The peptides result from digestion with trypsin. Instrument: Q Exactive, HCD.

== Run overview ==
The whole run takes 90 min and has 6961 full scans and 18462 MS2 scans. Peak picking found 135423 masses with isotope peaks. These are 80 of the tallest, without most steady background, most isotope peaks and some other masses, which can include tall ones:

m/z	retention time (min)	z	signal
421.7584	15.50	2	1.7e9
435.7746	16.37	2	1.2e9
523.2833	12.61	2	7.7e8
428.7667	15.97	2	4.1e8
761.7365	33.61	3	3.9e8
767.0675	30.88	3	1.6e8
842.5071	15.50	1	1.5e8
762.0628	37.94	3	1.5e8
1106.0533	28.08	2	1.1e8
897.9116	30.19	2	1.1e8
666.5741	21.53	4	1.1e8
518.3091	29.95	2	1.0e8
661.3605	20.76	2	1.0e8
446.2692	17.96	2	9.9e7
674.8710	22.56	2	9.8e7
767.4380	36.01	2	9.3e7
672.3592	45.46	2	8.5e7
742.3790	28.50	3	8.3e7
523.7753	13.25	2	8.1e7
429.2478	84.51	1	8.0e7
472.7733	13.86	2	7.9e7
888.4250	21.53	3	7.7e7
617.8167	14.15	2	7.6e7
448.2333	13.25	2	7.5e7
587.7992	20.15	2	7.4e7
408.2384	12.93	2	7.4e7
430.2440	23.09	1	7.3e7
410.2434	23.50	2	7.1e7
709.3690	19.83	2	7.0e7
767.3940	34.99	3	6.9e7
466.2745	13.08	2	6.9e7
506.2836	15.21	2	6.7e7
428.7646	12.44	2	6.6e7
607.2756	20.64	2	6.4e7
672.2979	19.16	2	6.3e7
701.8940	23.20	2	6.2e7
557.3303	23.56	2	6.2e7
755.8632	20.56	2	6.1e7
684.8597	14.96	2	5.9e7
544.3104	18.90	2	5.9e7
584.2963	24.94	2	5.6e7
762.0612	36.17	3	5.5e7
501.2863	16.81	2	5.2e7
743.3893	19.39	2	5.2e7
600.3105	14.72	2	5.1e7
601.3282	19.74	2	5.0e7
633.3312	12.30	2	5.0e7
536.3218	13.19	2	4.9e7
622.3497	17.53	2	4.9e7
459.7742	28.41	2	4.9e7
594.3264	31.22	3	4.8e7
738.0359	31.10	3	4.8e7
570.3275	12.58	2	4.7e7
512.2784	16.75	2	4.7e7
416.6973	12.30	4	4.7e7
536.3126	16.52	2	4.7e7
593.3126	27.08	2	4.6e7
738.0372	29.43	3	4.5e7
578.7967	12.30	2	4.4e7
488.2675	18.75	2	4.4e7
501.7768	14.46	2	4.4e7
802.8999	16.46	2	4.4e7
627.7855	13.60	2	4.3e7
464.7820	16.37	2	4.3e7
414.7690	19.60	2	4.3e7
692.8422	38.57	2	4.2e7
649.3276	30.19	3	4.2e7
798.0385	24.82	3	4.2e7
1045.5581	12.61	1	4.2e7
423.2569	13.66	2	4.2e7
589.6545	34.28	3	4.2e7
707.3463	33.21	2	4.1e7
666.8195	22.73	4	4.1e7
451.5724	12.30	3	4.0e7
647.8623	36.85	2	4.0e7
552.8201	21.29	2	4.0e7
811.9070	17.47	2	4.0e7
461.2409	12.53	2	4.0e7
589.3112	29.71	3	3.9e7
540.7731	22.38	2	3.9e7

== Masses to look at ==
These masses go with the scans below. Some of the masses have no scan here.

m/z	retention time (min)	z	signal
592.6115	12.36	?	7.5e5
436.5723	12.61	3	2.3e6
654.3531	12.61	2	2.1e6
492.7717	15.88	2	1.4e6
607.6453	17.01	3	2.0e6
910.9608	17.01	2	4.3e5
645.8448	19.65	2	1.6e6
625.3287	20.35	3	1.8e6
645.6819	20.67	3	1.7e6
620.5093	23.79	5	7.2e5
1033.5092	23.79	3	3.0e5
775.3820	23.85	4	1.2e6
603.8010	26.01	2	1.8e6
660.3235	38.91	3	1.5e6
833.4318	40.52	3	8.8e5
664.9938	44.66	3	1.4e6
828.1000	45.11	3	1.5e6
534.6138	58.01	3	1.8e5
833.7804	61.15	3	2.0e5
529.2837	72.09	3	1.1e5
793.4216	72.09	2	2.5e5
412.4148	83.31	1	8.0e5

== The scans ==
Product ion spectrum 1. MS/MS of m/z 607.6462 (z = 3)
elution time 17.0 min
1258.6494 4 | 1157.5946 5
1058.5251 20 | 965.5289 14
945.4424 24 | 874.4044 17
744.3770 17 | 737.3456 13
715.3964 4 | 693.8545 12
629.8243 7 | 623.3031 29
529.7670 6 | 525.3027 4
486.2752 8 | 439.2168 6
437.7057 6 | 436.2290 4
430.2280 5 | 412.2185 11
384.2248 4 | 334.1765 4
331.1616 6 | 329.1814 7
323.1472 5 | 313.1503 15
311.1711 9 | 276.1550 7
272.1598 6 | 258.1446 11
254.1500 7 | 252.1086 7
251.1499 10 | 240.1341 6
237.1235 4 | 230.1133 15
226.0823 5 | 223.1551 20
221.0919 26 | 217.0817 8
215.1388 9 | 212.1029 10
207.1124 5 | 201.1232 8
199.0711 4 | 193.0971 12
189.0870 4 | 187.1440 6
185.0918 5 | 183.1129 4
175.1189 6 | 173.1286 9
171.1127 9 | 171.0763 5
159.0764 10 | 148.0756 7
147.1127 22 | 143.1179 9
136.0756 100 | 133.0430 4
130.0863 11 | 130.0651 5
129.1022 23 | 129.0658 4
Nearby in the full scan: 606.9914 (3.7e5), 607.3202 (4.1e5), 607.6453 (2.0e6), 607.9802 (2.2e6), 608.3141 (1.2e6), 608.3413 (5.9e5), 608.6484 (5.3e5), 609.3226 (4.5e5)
Proposed sequence: YGITGATVIAHNPSYEK, 99%
Matched peaks:
136.0756,Imm-Y
623.3031,y5
221.0919,b2
945.4424,y8
129.1022,y1-H2O
147.1127,y1
1058.5251,y9
744.3770,y14++
874.4044,y7
230.1133,internal TGA
737.3456,y6
193.0971,a2
693.8545,y13++
258.1446,y2-H2O
130.0863,y1-NH3
212.1029,internal NP
159.0764,internal TG
215.1388,internal IT
171.1127,internal GI
143.1179,internal GI-CO
173.1286,internal TV-CO
201.1232,internal TV
629.8243,y11++
254.1500,internal GIT-H2O
329.1814,internal GITG
276.1550,y2
252.1086,internal HN
272.1598,internal GIT
529.7670,y9++
439.2168,y3
331.1616,internal TGAT
187.1440,internal IT-CO
437.7057,y7++
1157.5946,y10
185.0918,internal PS
323.1472,internal AHN
1258.6494,y11
334.1765,b3
436.2290,internal IAHN
183.1129,internal TV-H2O
129.0658,internal GA

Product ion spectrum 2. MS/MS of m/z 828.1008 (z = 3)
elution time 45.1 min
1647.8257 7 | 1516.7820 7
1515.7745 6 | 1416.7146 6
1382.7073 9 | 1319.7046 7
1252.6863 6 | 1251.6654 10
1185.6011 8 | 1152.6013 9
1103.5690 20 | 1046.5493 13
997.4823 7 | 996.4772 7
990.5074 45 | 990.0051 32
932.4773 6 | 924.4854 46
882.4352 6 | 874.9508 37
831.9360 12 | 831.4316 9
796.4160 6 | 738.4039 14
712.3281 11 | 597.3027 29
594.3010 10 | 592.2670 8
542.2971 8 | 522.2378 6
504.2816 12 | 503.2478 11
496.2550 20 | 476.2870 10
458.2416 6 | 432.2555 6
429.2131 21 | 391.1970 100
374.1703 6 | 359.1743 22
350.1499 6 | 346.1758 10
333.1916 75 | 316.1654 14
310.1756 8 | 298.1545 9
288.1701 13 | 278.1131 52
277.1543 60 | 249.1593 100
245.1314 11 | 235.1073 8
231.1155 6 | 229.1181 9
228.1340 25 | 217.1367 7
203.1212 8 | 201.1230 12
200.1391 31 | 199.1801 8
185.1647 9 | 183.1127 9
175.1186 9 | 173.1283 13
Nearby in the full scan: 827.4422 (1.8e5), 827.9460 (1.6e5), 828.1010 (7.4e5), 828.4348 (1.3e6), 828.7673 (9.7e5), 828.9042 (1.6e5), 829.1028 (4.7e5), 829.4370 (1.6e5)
Proposed sequence: IYNLMVSADRPLINGIDTYWK, 99%
Matched peaks:
249.1593,a2
391.1970,b3
333.1916,y2
277.1543,b2
278.1131,internal YN
924.4854,y16++
990.5074,y17++ isotope
874.9508,y15++
990.0051,y17++
200.1391,internal NL-CO
597.3027,y4
228.1340,internal NL
359.1743,internal NLM
496.2550,y3
1103.5690,y19++
316.1654,y2-NH3
738.4039,y12++
1046.5493,y18++
831.9360,y14++ isotope
504.2816,b4
201.1230,internal ID-CO
712.3281,y5
245.1314,internal LM
476.2870,a4
831.4316,y14++
229.1181,internal ID
203.1212,internal MV-CO
997.4823,y8 isotope
1319.7046,y11
217.1367,internal LM-CO
996.4772,y8
522.2378,internal YNLM
374.1703,b3-NH3
231.1155,internal MV
350.1499,internal YW
458.2416,internal NLMV
882.4352,y7

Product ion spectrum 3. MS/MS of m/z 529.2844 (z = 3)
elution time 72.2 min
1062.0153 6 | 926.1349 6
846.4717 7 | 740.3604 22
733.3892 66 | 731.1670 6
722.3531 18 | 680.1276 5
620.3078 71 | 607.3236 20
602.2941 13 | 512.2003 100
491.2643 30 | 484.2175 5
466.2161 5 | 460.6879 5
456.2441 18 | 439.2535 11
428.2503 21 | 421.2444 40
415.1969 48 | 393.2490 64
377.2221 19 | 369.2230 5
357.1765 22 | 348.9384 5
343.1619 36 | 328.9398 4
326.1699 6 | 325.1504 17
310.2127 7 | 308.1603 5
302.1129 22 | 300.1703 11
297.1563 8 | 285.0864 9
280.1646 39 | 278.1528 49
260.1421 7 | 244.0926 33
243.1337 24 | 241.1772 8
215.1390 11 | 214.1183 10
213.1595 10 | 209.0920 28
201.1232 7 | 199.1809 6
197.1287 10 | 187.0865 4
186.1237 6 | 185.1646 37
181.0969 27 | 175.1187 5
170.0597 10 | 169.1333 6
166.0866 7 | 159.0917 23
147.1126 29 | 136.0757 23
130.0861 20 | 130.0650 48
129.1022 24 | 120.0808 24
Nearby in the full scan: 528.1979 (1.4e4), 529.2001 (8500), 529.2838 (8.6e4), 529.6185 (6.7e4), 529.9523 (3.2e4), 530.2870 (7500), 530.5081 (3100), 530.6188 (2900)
Proposed sequence: EPVIWDILENVMK, 99%
Matched peaks:
620.3078,y5
733.3892,y6
278.1528,y2
415.1969,internal IWD
421.2444,b4-H2O
343.1619,internal ENV
491.2643,y4
147.1126,y1
209.0920,b2-H2O
129.1022,y1-H2O
159.0917,Imm-W
357.1765,internal LEN
740.3604,b6
607.3236,b5-H2O
130.0861,y1-NH3
377.2221,y3
456.2441,internal LENV
722.3531,b6-H2O
325.1504,internal ENV-H2O
602.2941,y5-H2O
439.2535,b4
310.2127,internal PVI
846.4717,y7
260.1421,y2-H2O
326.1699,b3
308.1603,b3-H2O

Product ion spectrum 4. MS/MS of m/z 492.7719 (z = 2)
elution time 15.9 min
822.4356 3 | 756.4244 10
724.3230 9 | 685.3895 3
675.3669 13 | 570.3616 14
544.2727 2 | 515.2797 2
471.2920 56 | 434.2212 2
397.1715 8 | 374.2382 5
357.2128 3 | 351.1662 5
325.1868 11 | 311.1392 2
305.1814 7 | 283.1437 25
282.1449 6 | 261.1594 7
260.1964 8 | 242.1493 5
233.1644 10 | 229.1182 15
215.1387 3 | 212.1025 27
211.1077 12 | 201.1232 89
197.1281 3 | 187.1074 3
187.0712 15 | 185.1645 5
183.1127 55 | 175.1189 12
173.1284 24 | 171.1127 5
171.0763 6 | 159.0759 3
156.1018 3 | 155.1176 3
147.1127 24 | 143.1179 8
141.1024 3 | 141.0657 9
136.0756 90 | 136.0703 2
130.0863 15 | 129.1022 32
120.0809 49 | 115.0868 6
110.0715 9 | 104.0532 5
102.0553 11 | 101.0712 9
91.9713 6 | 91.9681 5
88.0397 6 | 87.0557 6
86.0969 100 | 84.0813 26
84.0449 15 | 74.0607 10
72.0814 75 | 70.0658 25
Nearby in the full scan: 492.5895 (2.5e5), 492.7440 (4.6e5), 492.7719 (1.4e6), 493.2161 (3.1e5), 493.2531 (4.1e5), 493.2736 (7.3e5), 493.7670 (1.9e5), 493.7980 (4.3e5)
Proposed sequence: EVADVPNLK, 99%
Matched peaks:
86.0969,Imm-L/I
201.1232,a2
72.0814,Imm-V
471.2920,y4
129.1022,y1-H2O
212.1025,internal PN
84.0813,Imm-K-NH3
70.0658,Imm-P
147.1127,y1
187.0712,internal AD
229.1182,b2
84.0449,Imm-E-H2O
130.0863,y1-NH3
570.3616,y5
211.1077,b2-H2O
102.0553,a1
325.1868,internal PNL
756.4244,y7
260.1964,y2
143.1179,internal VA-CO
397.1715,b4-H2O
87.0557,Imm-N
88.0397,Imm-D
282.1449,b3-H2O
171.1127,internal VA
374.2382,y3
685.3895,y6
197.1281,internal VP
357.2128,y3-NH3
159.0759,internal AD-CO

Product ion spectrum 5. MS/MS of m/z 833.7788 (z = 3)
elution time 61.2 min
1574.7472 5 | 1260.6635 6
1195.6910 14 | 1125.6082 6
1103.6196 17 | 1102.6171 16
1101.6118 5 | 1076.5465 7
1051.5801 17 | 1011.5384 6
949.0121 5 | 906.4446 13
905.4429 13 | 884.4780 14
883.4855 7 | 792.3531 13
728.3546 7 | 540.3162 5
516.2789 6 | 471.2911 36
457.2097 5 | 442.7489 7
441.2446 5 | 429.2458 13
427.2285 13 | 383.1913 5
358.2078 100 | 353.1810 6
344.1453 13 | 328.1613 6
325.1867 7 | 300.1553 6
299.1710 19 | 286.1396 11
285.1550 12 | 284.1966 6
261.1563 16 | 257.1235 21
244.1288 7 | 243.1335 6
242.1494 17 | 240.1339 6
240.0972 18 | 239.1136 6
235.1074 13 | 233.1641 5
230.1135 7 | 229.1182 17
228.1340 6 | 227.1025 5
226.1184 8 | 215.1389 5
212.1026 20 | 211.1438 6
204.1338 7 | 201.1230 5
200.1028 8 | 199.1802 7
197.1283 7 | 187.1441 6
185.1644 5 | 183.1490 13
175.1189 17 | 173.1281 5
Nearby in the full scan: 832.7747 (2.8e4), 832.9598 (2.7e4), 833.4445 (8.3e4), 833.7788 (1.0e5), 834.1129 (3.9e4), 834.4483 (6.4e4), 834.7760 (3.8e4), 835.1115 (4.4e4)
Proposed sequence: VAQQILDDLDKALGLLM(ox)ESAPGGK picked at isotope +1, 90%
Matched peaks:
358.2078,y4
212.1026,internal PGG
299.1710,b3
242.1494,internal ALG
261.1563,y3
906.4446,y9 isotope
905.4429,y9
427.2285,b4
429.2458,y5
344.1453,internal LDD
792.3531,y8
226.1184,internal APG
728.3546,y8-CH4SO
204.1338,y2
244.1288,y3-NH3
328.1613,internal AQQ
284.1966,internal LGL
516.2789,y6
540.3162,b5
441.2446,internal AQQI

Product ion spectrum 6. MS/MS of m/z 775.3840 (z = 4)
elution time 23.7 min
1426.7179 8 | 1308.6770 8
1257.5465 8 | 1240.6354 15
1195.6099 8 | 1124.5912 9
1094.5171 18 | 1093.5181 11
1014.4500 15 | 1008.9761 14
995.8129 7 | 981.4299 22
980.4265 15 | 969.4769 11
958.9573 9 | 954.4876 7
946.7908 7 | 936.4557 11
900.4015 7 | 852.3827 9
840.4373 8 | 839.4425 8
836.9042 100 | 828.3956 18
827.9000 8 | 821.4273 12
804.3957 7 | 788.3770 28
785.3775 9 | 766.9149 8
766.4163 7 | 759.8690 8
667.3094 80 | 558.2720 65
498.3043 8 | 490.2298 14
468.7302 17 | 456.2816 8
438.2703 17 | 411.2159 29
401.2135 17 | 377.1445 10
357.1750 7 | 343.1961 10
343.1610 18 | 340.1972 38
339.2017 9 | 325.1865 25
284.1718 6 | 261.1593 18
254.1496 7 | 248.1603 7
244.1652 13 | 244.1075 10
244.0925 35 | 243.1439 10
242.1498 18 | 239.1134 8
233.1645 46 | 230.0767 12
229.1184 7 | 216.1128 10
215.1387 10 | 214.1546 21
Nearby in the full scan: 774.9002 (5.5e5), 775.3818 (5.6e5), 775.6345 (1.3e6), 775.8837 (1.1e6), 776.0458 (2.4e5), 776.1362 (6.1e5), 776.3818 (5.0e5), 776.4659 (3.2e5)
Proposed sequence: IFNDLQHTITGWPGGKPNADDTYRPER, 99%
Matched peaks:
836.9042,y15++
667.3094,y11++
558.2720,y15+++
233.1645,a2
340.1972,internal KPN
411.2159,y6++
788.3770,y14++
214.1546,internal LQ-CO
828.3956,y15-NH3++
343.1610,internal NDL
242.1498,internal LQ
261.1593,b2
468.7302,y7++
401.2135,y3
1240.6354,b11
1008.9761,y18++
490.2298,b4
230.0767,internal ND
821.4273,y6
936.4557,y7
969.4769,b8
377.1445,internal FND
244.1075,internal GW
215.1387,internal TI
243.1439,internal GGK
216.1128,internal GW-CO
759.8690,y13++
827.9000,y15-H2O++
239.1134,internal HT
1426.7179,b12
804.3957,y6-NH3
357.1750,internal DLQ
946.7908,y25+++
229.1184,internal DL
995.8129,y26+++

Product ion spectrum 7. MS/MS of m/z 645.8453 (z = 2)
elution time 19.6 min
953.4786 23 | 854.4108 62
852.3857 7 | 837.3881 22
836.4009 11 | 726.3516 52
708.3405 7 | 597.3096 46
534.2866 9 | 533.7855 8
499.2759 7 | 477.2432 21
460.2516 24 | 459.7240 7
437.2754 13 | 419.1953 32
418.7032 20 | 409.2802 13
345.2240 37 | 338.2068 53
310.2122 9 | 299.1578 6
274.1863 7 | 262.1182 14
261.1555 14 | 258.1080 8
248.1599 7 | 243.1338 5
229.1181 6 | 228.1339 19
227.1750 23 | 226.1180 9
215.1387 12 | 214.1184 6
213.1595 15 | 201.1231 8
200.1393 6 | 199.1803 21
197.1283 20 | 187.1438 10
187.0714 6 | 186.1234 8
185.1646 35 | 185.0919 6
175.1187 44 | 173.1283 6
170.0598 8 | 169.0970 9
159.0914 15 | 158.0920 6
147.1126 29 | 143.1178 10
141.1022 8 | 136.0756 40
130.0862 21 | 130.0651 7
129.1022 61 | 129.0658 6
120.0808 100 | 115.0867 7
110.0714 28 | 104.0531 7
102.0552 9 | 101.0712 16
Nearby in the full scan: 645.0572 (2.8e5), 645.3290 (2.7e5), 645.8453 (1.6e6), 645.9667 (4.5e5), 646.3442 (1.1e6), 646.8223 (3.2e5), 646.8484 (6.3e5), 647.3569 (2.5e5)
Proposed sequence: (pyro)-QILVQEHDAVR, 99%
Matched peaks:
854.4108,y7
338.2068,b3
726.3516,y6
597.3096,y5
175.1187,y1
345.2240,y3
185.1646,internal LV-CO
419.1953,y7-NH3++
110.0714,Imm-H
460.2516,y4
953.4786,y8
227.1750,internal IL
837.3881,y7-NH3
477.2432,y8++
199.1803,internal IL-CO
418.7032,y7-H2O++
197.1283,a2
228.1339,internal VQ
101.0712,Imm-Q
213.1595,internal LV
409.2802,a4
437.2754,b4
836.4009,y7-H2O
534.2866,y9++ isotope
310.2122,a3
102.0552,Imm-E
258.1080,internal QE
533.7855,y9++
274.1863,y2
708.3405,y6-H2O
187.0714,internal DA
299.1578,y5++
158.0920,y1-NH3
200.1393,internal VQ-CO

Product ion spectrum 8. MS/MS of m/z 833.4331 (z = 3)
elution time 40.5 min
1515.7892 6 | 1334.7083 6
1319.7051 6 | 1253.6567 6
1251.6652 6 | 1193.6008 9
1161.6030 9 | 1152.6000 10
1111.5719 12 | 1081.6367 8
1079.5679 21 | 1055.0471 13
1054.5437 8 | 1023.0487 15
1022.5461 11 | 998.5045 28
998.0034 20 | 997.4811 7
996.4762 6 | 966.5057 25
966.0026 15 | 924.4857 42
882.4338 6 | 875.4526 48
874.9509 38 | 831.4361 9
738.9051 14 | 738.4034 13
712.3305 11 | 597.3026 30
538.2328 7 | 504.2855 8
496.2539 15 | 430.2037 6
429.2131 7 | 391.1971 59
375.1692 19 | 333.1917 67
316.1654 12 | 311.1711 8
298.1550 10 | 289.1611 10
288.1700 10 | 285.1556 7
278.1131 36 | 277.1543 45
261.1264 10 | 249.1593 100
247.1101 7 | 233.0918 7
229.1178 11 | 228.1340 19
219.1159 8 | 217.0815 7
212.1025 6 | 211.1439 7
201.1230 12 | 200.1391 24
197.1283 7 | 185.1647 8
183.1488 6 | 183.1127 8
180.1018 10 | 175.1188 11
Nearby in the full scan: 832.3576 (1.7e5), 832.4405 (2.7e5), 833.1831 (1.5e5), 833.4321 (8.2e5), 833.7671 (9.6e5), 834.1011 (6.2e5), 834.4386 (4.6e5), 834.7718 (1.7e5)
Compared with scan 2, the neutral mass is about 16.00 Da heavier. Recurring here: that scan's y5, y7, y8, y11, y12++, y14++, y15++ and y16++. Moved by the same mass, divided by the ion's charge: that scan's y17++ to 998.0034, y18++ to 1054.5437, y19++ to 1111.5719.
Proposed sequence: IYNLM(ox)VSADRPLINGIDTYWK, 99%
Matched peaks:
249.1593,a2
333.1917,y2
391.1971,b3
875.4526,y15++ isotope
277.1543,b2
924.4857,y16++
874.9509,y15++
278.1131,internal YN
597.3026,y4
998.5045,y17++ isotope
966.5057,y17-CH4SO++ isotope
200.1391,internal NL-CO
1079.5679,y19-CH4SO++
998.0034,y17++
375.1692,internal NLM(ox)
228.1340,internal NL
1023.0487,y18-CH4SO++ isotope
496.2539,y3
966.0026,y17-CH4SO++
738.9051,y12++ isotope
738.4034,y12++
1055.0471,y18++ isotope
1111.5719,y19++
316.1654,y2-NH3
201.1230,internal ID-CO
712.3305,y5
1022.5461,y18-CH4SO++
229.1178,internal ID
261.1264,internal LM(ox)
831.4361,y14++
219.1159,internal M(ox)V-CO
1054.5437,y18++
504.2855,b4
997.4811,y8 isotope
211.1439,internal PL
247.1101,internal M(ox)V
217.0815,internal DT
538.2328,internal YNLM(ox)
285.1556,internal ING
996.4762,y8
430.2037,internal SADR
1319.7051,y11
882.4338,y7
183.1488,internal PL-CO

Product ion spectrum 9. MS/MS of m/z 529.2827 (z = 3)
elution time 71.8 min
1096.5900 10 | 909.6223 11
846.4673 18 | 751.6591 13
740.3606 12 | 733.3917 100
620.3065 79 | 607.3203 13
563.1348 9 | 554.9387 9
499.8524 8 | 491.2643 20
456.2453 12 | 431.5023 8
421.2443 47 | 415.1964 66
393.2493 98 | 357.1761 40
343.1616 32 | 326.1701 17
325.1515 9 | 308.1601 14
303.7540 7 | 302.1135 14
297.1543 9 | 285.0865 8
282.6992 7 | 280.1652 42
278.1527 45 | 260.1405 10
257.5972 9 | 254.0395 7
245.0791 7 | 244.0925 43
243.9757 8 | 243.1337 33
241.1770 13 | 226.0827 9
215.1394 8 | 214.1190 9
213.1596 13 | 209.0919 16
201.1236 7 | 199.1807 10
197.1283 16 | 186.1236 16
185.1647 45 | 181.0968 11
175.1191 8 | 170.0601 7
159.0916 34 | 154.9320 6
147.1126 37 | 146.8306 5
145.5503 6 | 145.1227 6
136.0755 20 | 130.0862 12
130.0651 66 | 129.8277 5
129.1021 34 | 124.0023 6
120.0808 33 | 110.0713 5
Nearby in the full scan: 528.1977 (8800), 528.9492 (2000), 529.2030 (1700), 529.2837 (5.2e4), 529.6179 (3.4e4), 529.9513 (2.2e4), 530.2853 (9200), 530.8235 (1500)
The same precursor as scan 3 and at about the same time. The peaks in common include scan 3's b3, b6, y1, y2, y4, y5, y6 and y7.
Proposed sequence: EPVIWDILENVMK, 99%
Matched peaks:
733.3917,y6
620.3065,y5
415.1964,internal IWD
421.2443,b4-H2O
278.1527,y2
357.1761,internal LEN
147.1126,y1
159.0916,Imm-W
129.1021,y1-H2O
343.1616,internal ENV
491.2643,y4
846.4673,y7
326.1701,b3
209.0919,b2-H2O
308.1601,b3-H2O
607.3203,b5-H2O
130.0862,y1-NH3
740.3606,b6
456.2453,internal LENV
260.1405,y2-H2O
325.1515,internal ENV-H2O

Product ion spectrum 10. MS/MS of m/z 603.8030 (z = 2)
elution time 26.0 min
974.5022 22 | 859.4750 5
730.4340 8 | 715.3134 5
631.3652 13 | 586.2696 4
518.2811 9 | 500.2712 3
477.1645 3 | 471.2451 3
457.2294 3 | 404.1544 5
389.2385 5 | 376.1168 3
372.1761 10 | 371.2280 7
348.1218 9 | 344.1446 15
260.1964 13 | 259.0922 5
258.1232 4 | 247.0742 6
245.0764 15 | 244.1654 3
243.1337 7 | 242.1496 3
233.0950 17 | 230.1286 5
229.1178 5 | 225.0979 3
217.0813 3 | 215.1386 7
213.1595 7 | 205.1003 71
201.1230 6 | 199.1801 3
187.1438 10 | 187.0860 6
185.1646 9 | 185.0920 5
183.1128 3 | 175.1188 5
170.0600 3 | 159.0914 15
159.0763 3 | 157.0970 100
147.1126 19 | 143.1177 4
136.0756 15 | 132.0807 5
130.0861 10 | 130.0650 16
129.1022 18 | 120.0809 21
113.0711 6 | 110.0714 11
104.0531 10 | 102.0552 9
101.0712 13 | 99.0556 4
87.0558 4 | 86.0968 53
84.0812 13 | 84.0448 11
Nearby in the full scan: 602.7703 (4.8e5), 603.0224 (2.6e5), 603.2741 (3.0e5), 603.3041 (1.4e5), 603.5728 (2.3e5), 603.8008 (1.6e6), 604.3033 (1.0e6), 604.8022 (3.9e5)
Proposed sequence: TMDEVIEEIK, 99%
Matched peaks:
205.1003,a2
86.0968,Imm-L/I
974.5022,y8
147.1126,y1
129.1022,y1-H2O
233.0950,b2
344.1446,internal DEV
260.1964,y2
84.0812,Imm-K-NH3
631.3652,y5
84.0448,Imm-E-H2O
130.0861,y1-NH3
372.1761,internal IEE
104.0531,Imm-M
348.1218,b3
102.0552,Imm-E
518.2811,y4
730.4340,y6
371.2280,y3-H2O
859.4750,y7
389.2385,y3
457.2294,internal DEVI
376.1168,internal MDE
471.2451,internal EVIE
477.1645,b4
500.2712,y4-H2O

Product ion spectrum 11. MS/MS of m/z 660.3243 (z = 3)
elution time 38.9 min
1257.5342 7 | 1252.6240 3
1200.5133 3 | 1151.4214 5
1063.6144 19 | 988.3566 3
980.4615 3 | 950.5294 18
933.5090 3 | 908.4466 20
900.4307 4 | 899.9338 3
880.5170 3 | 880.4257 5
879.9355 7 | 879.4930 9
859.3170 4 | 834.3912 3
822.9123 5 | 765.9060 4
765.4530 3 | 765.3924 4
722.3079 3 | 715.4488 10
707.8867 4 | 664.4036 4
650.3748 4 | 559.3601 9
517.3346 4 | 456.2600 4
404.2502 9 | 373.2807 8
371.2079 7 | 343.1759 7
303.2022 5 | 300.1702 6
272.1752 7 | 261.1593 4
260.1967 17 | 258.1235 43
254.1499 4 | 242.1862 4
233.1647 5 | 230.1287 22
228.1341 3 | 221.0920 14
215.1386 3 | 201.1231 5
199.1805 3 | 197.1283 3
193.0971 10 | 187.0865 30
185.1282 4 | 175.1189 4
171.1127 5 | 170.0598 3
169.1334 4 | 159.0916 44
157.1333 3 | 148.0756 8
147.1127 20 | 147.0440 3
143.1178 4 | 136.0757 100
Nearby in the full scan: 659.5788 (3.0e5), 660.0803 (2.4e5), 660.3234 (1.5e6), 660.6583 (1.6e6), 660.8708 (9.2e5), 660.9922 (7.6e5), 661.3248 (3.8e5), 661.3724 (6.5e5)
Proposed sequence: YGNDDDRADEIGVWLLK, 99%
Matched peaks:
136.0757,Imm-Y
159.0916,Imm-W
908.4466,y16++
147.1127,y1
260.1967,y2
221.0920,b2
715.4488,y6
193.0971,a2
559.3601,y4
373.2807,y3
272.1752,internal WL-CO
343.1759,internal GVW
879.9355,y15++
300.1702,internal WL
822.9123,y14++
171.1127,internal IG
1151.4214,b10
900.4307,y16-NH3++ isotope
707.8867,y12++
242.1862,y2-H2O
143.1178,internal IG-CO
456.2600,internal IGVW
650.3748,y11++
899.9338,y16-NH3++

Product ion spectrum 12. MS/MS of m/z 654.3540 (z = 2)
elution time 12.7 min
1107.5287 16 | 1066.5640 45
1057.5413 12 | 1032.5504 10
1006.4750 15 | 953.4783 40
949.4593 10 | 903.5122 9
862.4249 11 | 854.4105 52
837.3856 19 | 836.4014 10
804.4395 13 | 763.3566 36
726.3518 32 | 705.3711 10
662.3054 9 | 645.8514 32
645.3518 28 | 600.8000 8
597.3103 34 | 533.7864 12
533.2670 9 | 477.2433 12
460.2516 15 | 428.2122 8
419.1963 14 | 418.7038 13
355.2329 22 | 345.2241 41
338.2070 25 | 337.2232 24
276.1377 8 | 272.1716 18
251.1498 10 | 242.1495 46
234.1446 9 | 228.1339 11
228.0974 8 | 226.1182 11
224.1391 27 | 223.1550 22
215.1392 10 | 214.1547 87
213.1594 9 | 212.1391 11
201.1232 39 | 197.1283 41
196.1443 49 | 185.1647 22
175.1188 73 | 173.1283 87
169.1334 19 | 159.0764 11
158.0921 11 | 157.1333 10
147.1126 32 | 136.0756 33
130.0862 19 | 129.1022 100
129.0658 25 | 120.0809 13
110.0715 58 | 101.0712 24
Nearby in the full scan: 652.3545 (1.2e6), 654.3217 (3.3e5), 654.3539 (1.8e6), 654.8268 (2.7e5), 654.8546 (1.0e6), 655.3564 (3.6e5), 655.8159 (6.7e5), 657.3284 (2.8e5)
Compared with scan 7, this peptide measures about 17.02 Da heavier. Recurring here: that scan's y3, y4, y5, y6, y7, y8, y8++ and y9++. Moved by the same mass: scan 7's b3 to 355.2329.
Proposed sequence: QILVQEHDAVR, 90%
Matched peaks:
214.1547,a2
175.1188,y1
110.0715,Imm-H
854.4105,y7
242.1495,b2
1066.5640,y9
345.2241,y3
953.4783,y8
597.3103,y5
645.8514,precursor-H2O++ isotope
726.3518,y6
645.3518,precursor-H2O++
224.1391,b2-H2O
338.2070,b3-NH3
337.2232,b3-H2O
101.0712,a1
185.1647,internal LV-CO
355.2329,b3
837.3856,y7-NH3
460.2516,y4
419.1963,y7-NH3++
418.7038,y7-H2O++
477.2433,y8++
533.7864,y9++
158.0921,y1-NH3
228.1339,internal VQ
836.4014,y7-H2O
213.1594,internal LV

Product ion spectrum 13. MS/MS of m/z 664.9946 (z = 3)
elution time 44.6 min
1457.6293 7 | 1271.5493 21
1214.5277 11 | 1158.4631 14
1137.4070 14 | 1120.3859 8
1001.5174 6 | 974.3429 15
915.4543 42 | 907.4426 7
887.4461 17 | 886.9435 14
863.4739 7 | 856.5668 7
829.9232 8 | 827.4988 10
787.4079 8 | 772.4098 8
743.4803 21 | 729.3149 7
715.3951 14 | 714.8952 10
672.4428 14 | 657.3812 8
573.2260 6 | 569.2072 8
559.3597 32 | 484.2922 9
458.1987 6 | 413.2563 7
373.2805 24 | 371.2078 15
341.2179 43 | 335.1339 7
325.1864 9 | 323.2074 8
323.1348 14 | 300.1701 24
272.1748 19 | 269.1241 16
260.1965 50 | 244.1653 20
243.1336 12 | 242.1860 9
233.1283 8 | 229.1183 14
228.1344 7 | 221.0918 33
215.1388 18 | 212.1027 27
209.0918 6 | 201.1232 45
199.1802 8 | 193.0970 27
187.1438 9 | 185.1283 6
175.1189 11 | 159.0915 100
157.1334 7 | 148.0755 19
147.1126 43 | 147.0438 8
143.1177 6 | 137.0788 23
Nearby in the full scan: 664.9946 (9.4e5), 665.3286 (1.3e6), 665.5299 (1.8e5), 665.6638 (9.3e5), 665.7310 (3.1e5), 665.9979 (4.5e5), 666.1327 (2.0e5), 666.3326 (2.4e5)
Proposed sequence: YGNDDDRAD(me)EIGVWLLK, 35% or YGNDDDR(me)ADEIGVWLLK, 30% or YGNDDDRADE(me)IGVWLLK, 15%
Matched peaks (top candidate):
159.0915,Imm-W
260.1965,y2
147.1126,y1
915.4543,y16++
221.0918,b2
559.3597,y4
193.0970,a2
373.2805,y3
887.4461,y15++ isotope
715.3951,y12++ isotope
886.9435,y15++
714.8952,y12++
187.1438,y3++
242.1860,y2-H2O
657.3812,y11++
772.4098,y13++
829.9232,y14++
413.2563,internal WLL
335.1339,b3
458.1987,internal DDRA

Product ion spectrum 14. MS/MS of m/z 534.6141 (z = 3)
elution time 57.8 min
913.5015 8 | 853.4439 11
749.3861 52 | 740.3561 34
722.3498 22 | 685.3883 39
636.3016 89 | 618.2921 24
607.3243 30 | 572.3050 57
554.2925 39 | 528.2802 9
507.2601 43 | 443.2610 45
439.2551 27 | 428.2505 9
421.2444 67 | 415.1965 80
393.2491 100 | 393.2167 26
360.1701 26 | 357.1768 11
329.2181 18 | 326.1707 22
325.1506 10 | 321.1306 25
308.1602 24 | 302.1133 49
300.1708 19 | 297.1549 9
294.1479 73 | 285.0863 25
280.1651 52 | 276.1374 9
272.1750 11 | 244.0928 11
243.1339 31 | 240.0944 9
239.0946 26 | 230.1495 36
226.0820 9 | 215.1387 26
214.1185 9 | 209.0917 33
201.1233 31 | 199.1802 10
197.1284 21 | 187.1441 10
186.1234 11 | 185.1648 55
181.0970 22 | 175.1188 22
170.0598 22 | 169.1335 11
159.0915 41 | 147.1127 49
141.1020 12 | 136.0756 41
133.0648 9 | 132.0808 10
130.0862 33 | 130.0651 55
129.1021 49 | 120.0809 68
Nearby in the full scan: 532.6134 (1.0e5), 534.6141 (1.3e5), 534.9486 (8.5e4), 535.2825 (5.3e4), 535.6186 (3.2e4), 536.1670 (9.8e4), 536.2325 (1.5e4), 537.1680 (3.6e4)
Compared with scan 3, this peptide measures about 15.99 Da heavier. Shared peaks include that scan's b3, b4, b6 and y1. Moved by the same mass: scan 3's y2 to 294.1479, y3 to 393.2167, y4 to 507.2601, y5 to 636.3016, y6 to 749.3861.
Proposed sequence: EPVIWDILENVM(ox)K, 99%
Matched peaks:
636.3016,y5
415.1965,internal IWD
294.1479,y2
421.2444,b4-H2O
572.3050,y5-CH4SO
749.3861,y6
147.1127,y1
129.1021,y1-H2O
443.2610,y4-CH4SO
507.2601,y4
159.0915,Imm-W
685.3883,y6-CH4SO
230.1495,y2-CH4SO
740.3561,b6
130.0862,y1-NH3
209.0917,b2-H2O
607.3243,b5-H2O
439.2551,b4
393.2167,y3
618.2921,y5-H2O
308.1602,b3-H2O
722.3498,b6-H2O
326.1707,b3
329.2181,y3-CH4SO
853.4439,b7
357.1768,internal LEN
276.1374,y2-H2O
528.2802,internal IWDI
913.5015,y8-CH4SO

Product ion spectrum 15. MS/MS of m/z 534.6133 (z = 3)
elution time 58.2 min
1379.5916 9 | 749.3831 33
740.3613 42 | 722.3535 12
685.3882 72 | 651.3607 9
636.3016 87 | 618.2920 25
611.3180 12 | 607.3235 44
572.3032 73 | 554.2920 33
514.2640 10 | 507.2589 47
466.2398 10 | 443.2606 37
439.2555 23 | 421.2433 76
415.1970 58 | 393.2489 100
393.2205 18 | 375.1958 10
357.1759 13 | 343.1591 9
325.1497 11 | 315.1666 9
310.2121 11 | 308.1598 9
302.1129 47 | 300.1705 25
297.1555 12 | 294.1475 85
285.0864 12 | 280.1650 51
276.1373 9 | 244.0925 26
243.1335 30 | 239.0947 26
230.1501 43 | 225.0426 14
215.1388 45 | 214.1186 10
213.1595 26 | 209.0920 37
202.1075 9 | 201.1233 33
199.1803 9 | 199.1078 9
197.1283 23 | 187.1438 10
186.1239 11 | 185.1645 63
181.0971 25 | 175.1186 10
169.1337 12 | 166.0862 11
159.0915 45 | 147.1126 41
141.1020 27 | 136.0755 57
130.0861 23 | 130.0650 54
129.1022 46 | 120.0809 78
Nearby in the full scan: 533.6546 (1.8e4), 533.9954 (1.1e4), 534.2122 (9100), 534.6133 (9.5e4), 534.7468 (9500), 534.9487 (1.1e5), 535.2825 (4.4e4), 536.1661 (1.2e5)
The same precursor as scan 14 and at about the same time. The peaks in common include that scan's b4, b6, y1, y2, y3, y4, y5 and y6.
Proposed sequence: EPVIWDILENVM(ox)K, 99%
Matched peaks:
636.3016,y5
294.1475,y2
421.2433,b4-H2O
572.3032,y5-CH4SO
685.3882,y6-CH4SO
415.1970,internal IWD
507.2589,y4
129.1022,y1-H2O
159.0915,Imm-W
607.3235,b5-H2O
230.1501,y2-CH4SO
740.3613,b6
147.1126,y1
209.0920,b2-H2O
443.2606,y4-CH4SO
749.3831,y6
618.2920,y5-H2O
130.0861,y1-NH3
439.2555,b4
393.2205,y3
357.1759,internal LEN
722.3535,b6-H2O
611.3180,internal PVIWD
325.1497,internal ENV-H2O
310.2121,internal PVI
514.2640,internal VIWD
375.1958,y6++
308.1598,b3-H2O
276.1373,y2-H2O
343.1591,internal ENV
199.1078,a2

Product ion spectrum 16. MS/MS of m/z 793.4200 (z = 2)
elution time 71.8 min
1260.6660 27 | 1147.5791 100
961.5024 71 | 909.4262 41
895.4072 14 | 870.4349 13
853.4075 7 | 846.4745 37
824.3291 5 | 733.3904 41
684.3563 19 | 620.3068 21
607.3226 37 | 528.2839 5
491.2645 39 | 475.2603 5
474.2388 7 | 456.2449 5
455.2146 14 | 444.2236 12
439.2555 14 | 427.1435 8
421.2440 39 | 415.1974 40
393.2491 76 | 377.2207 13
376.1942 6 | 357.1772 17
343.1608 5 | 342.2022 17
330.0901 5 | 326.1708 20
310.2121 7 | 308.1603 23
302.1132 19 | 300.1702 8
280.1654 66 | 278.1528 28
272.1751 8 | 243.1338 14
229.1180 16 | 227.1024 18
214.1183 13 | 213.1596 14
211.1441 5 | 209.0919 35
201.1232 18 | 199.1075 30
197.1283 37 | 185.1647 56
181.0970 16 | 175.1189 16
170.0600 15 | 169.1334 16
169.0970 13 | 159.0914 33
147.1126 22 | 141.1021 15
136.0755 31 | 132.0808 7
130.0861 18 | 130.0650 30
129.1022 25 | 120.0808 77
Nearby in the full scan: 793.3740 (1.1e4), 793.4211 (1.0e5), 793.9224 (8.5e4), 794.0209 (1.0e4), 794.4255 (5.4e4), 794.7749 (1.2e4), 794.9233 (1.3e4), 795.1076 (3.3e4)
The same neutral mass as scan 9, in a different charge state and at about the same time. The peaks in common include that scan's b3, y1, y2, y4, y5, y6 and y7.
Proposed sequence: EPVIWDILENVMK, 99%
Matched peaks:
1147.5791,y9
961.5024,y8
185.1647,internal VI-CO
733.3904,y6
415.1974,internal IWD
421.2440,b4-H2O
491.2645,y4
607.3226,b5-H2O
846.4745,y7
197.1283,internal PV
209.0919,b2-H2O
159.0914,Imm-W
199.1075,a2
278.1528,y2
1260.6660,y10
129.1022,y1-H2O
308.1603,b3-H2O
147.1126,y1
620.3068,y5
326.1708,b3
302.1132,internal WD
227.1024,b2
130.0861,y1-NH3
201.1232,internal DI-CO
342.2022,internal DIL
357.1772,internal LEN
169.1334,internal PV-CO
229.1180,internal DI
439.2555,b4
213.1596,internal VI
243.1338,internal LE
214.1183,internal NV
377.2207,y3
300.1702,internal IW
272.1751,internal IW-CO
310.2121,internal PVI
474.2388,y4-NH3
528.2839,internal IWDI
343.1608,internal ENV
456.2449,internal LENV

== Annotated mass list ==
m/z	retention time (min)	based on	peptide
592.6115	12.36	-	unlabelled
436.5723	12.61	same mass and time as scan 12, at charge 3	QILVQEHDAVR
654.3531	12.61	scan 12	QILVQEHDAVR
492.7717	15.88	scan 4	EVADVPNLK
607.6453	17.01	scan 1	YGITGATVIAHNPSYEK
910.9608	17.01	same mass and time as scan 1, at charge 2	YGITGATVIAHNPSYEK
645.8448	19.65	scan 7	(pyro)-QILVQEHDAVR
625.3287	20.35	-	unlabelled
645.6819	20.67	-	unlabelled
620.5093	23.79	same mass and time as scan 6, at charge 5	IFNDLQHTITGWPGGKPNADDTYRPER
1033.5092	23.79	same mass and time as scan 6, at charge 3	IFNDLQHTITGWPGGKPNADDTYRPER
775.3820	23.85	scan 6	IFNDLQHTITGWPGGKPNADDTYRPER
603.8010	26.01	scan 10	TMDEVIEEIK
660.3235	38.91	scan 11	YGNDDDRADEIGVWLLK
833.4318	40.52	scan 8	IYNLM(ox)VSADRPLINGIDTYWK
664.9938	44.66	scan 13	YGNDDDRAD(me)EIGVWLLK (only a guess)
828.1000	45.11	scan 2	IYNLMVSADRPLINGIDTYWK
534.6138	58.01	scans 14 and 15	EPVIWDILENVM(ox)K
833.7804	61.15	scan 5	VAQQILDDLDKALGLLM(ox)ESAPGGK picked at isotope +1
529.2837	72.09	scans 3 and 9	EPVIWDILENVMK
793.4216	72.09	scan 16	EPVIWDILENVMK
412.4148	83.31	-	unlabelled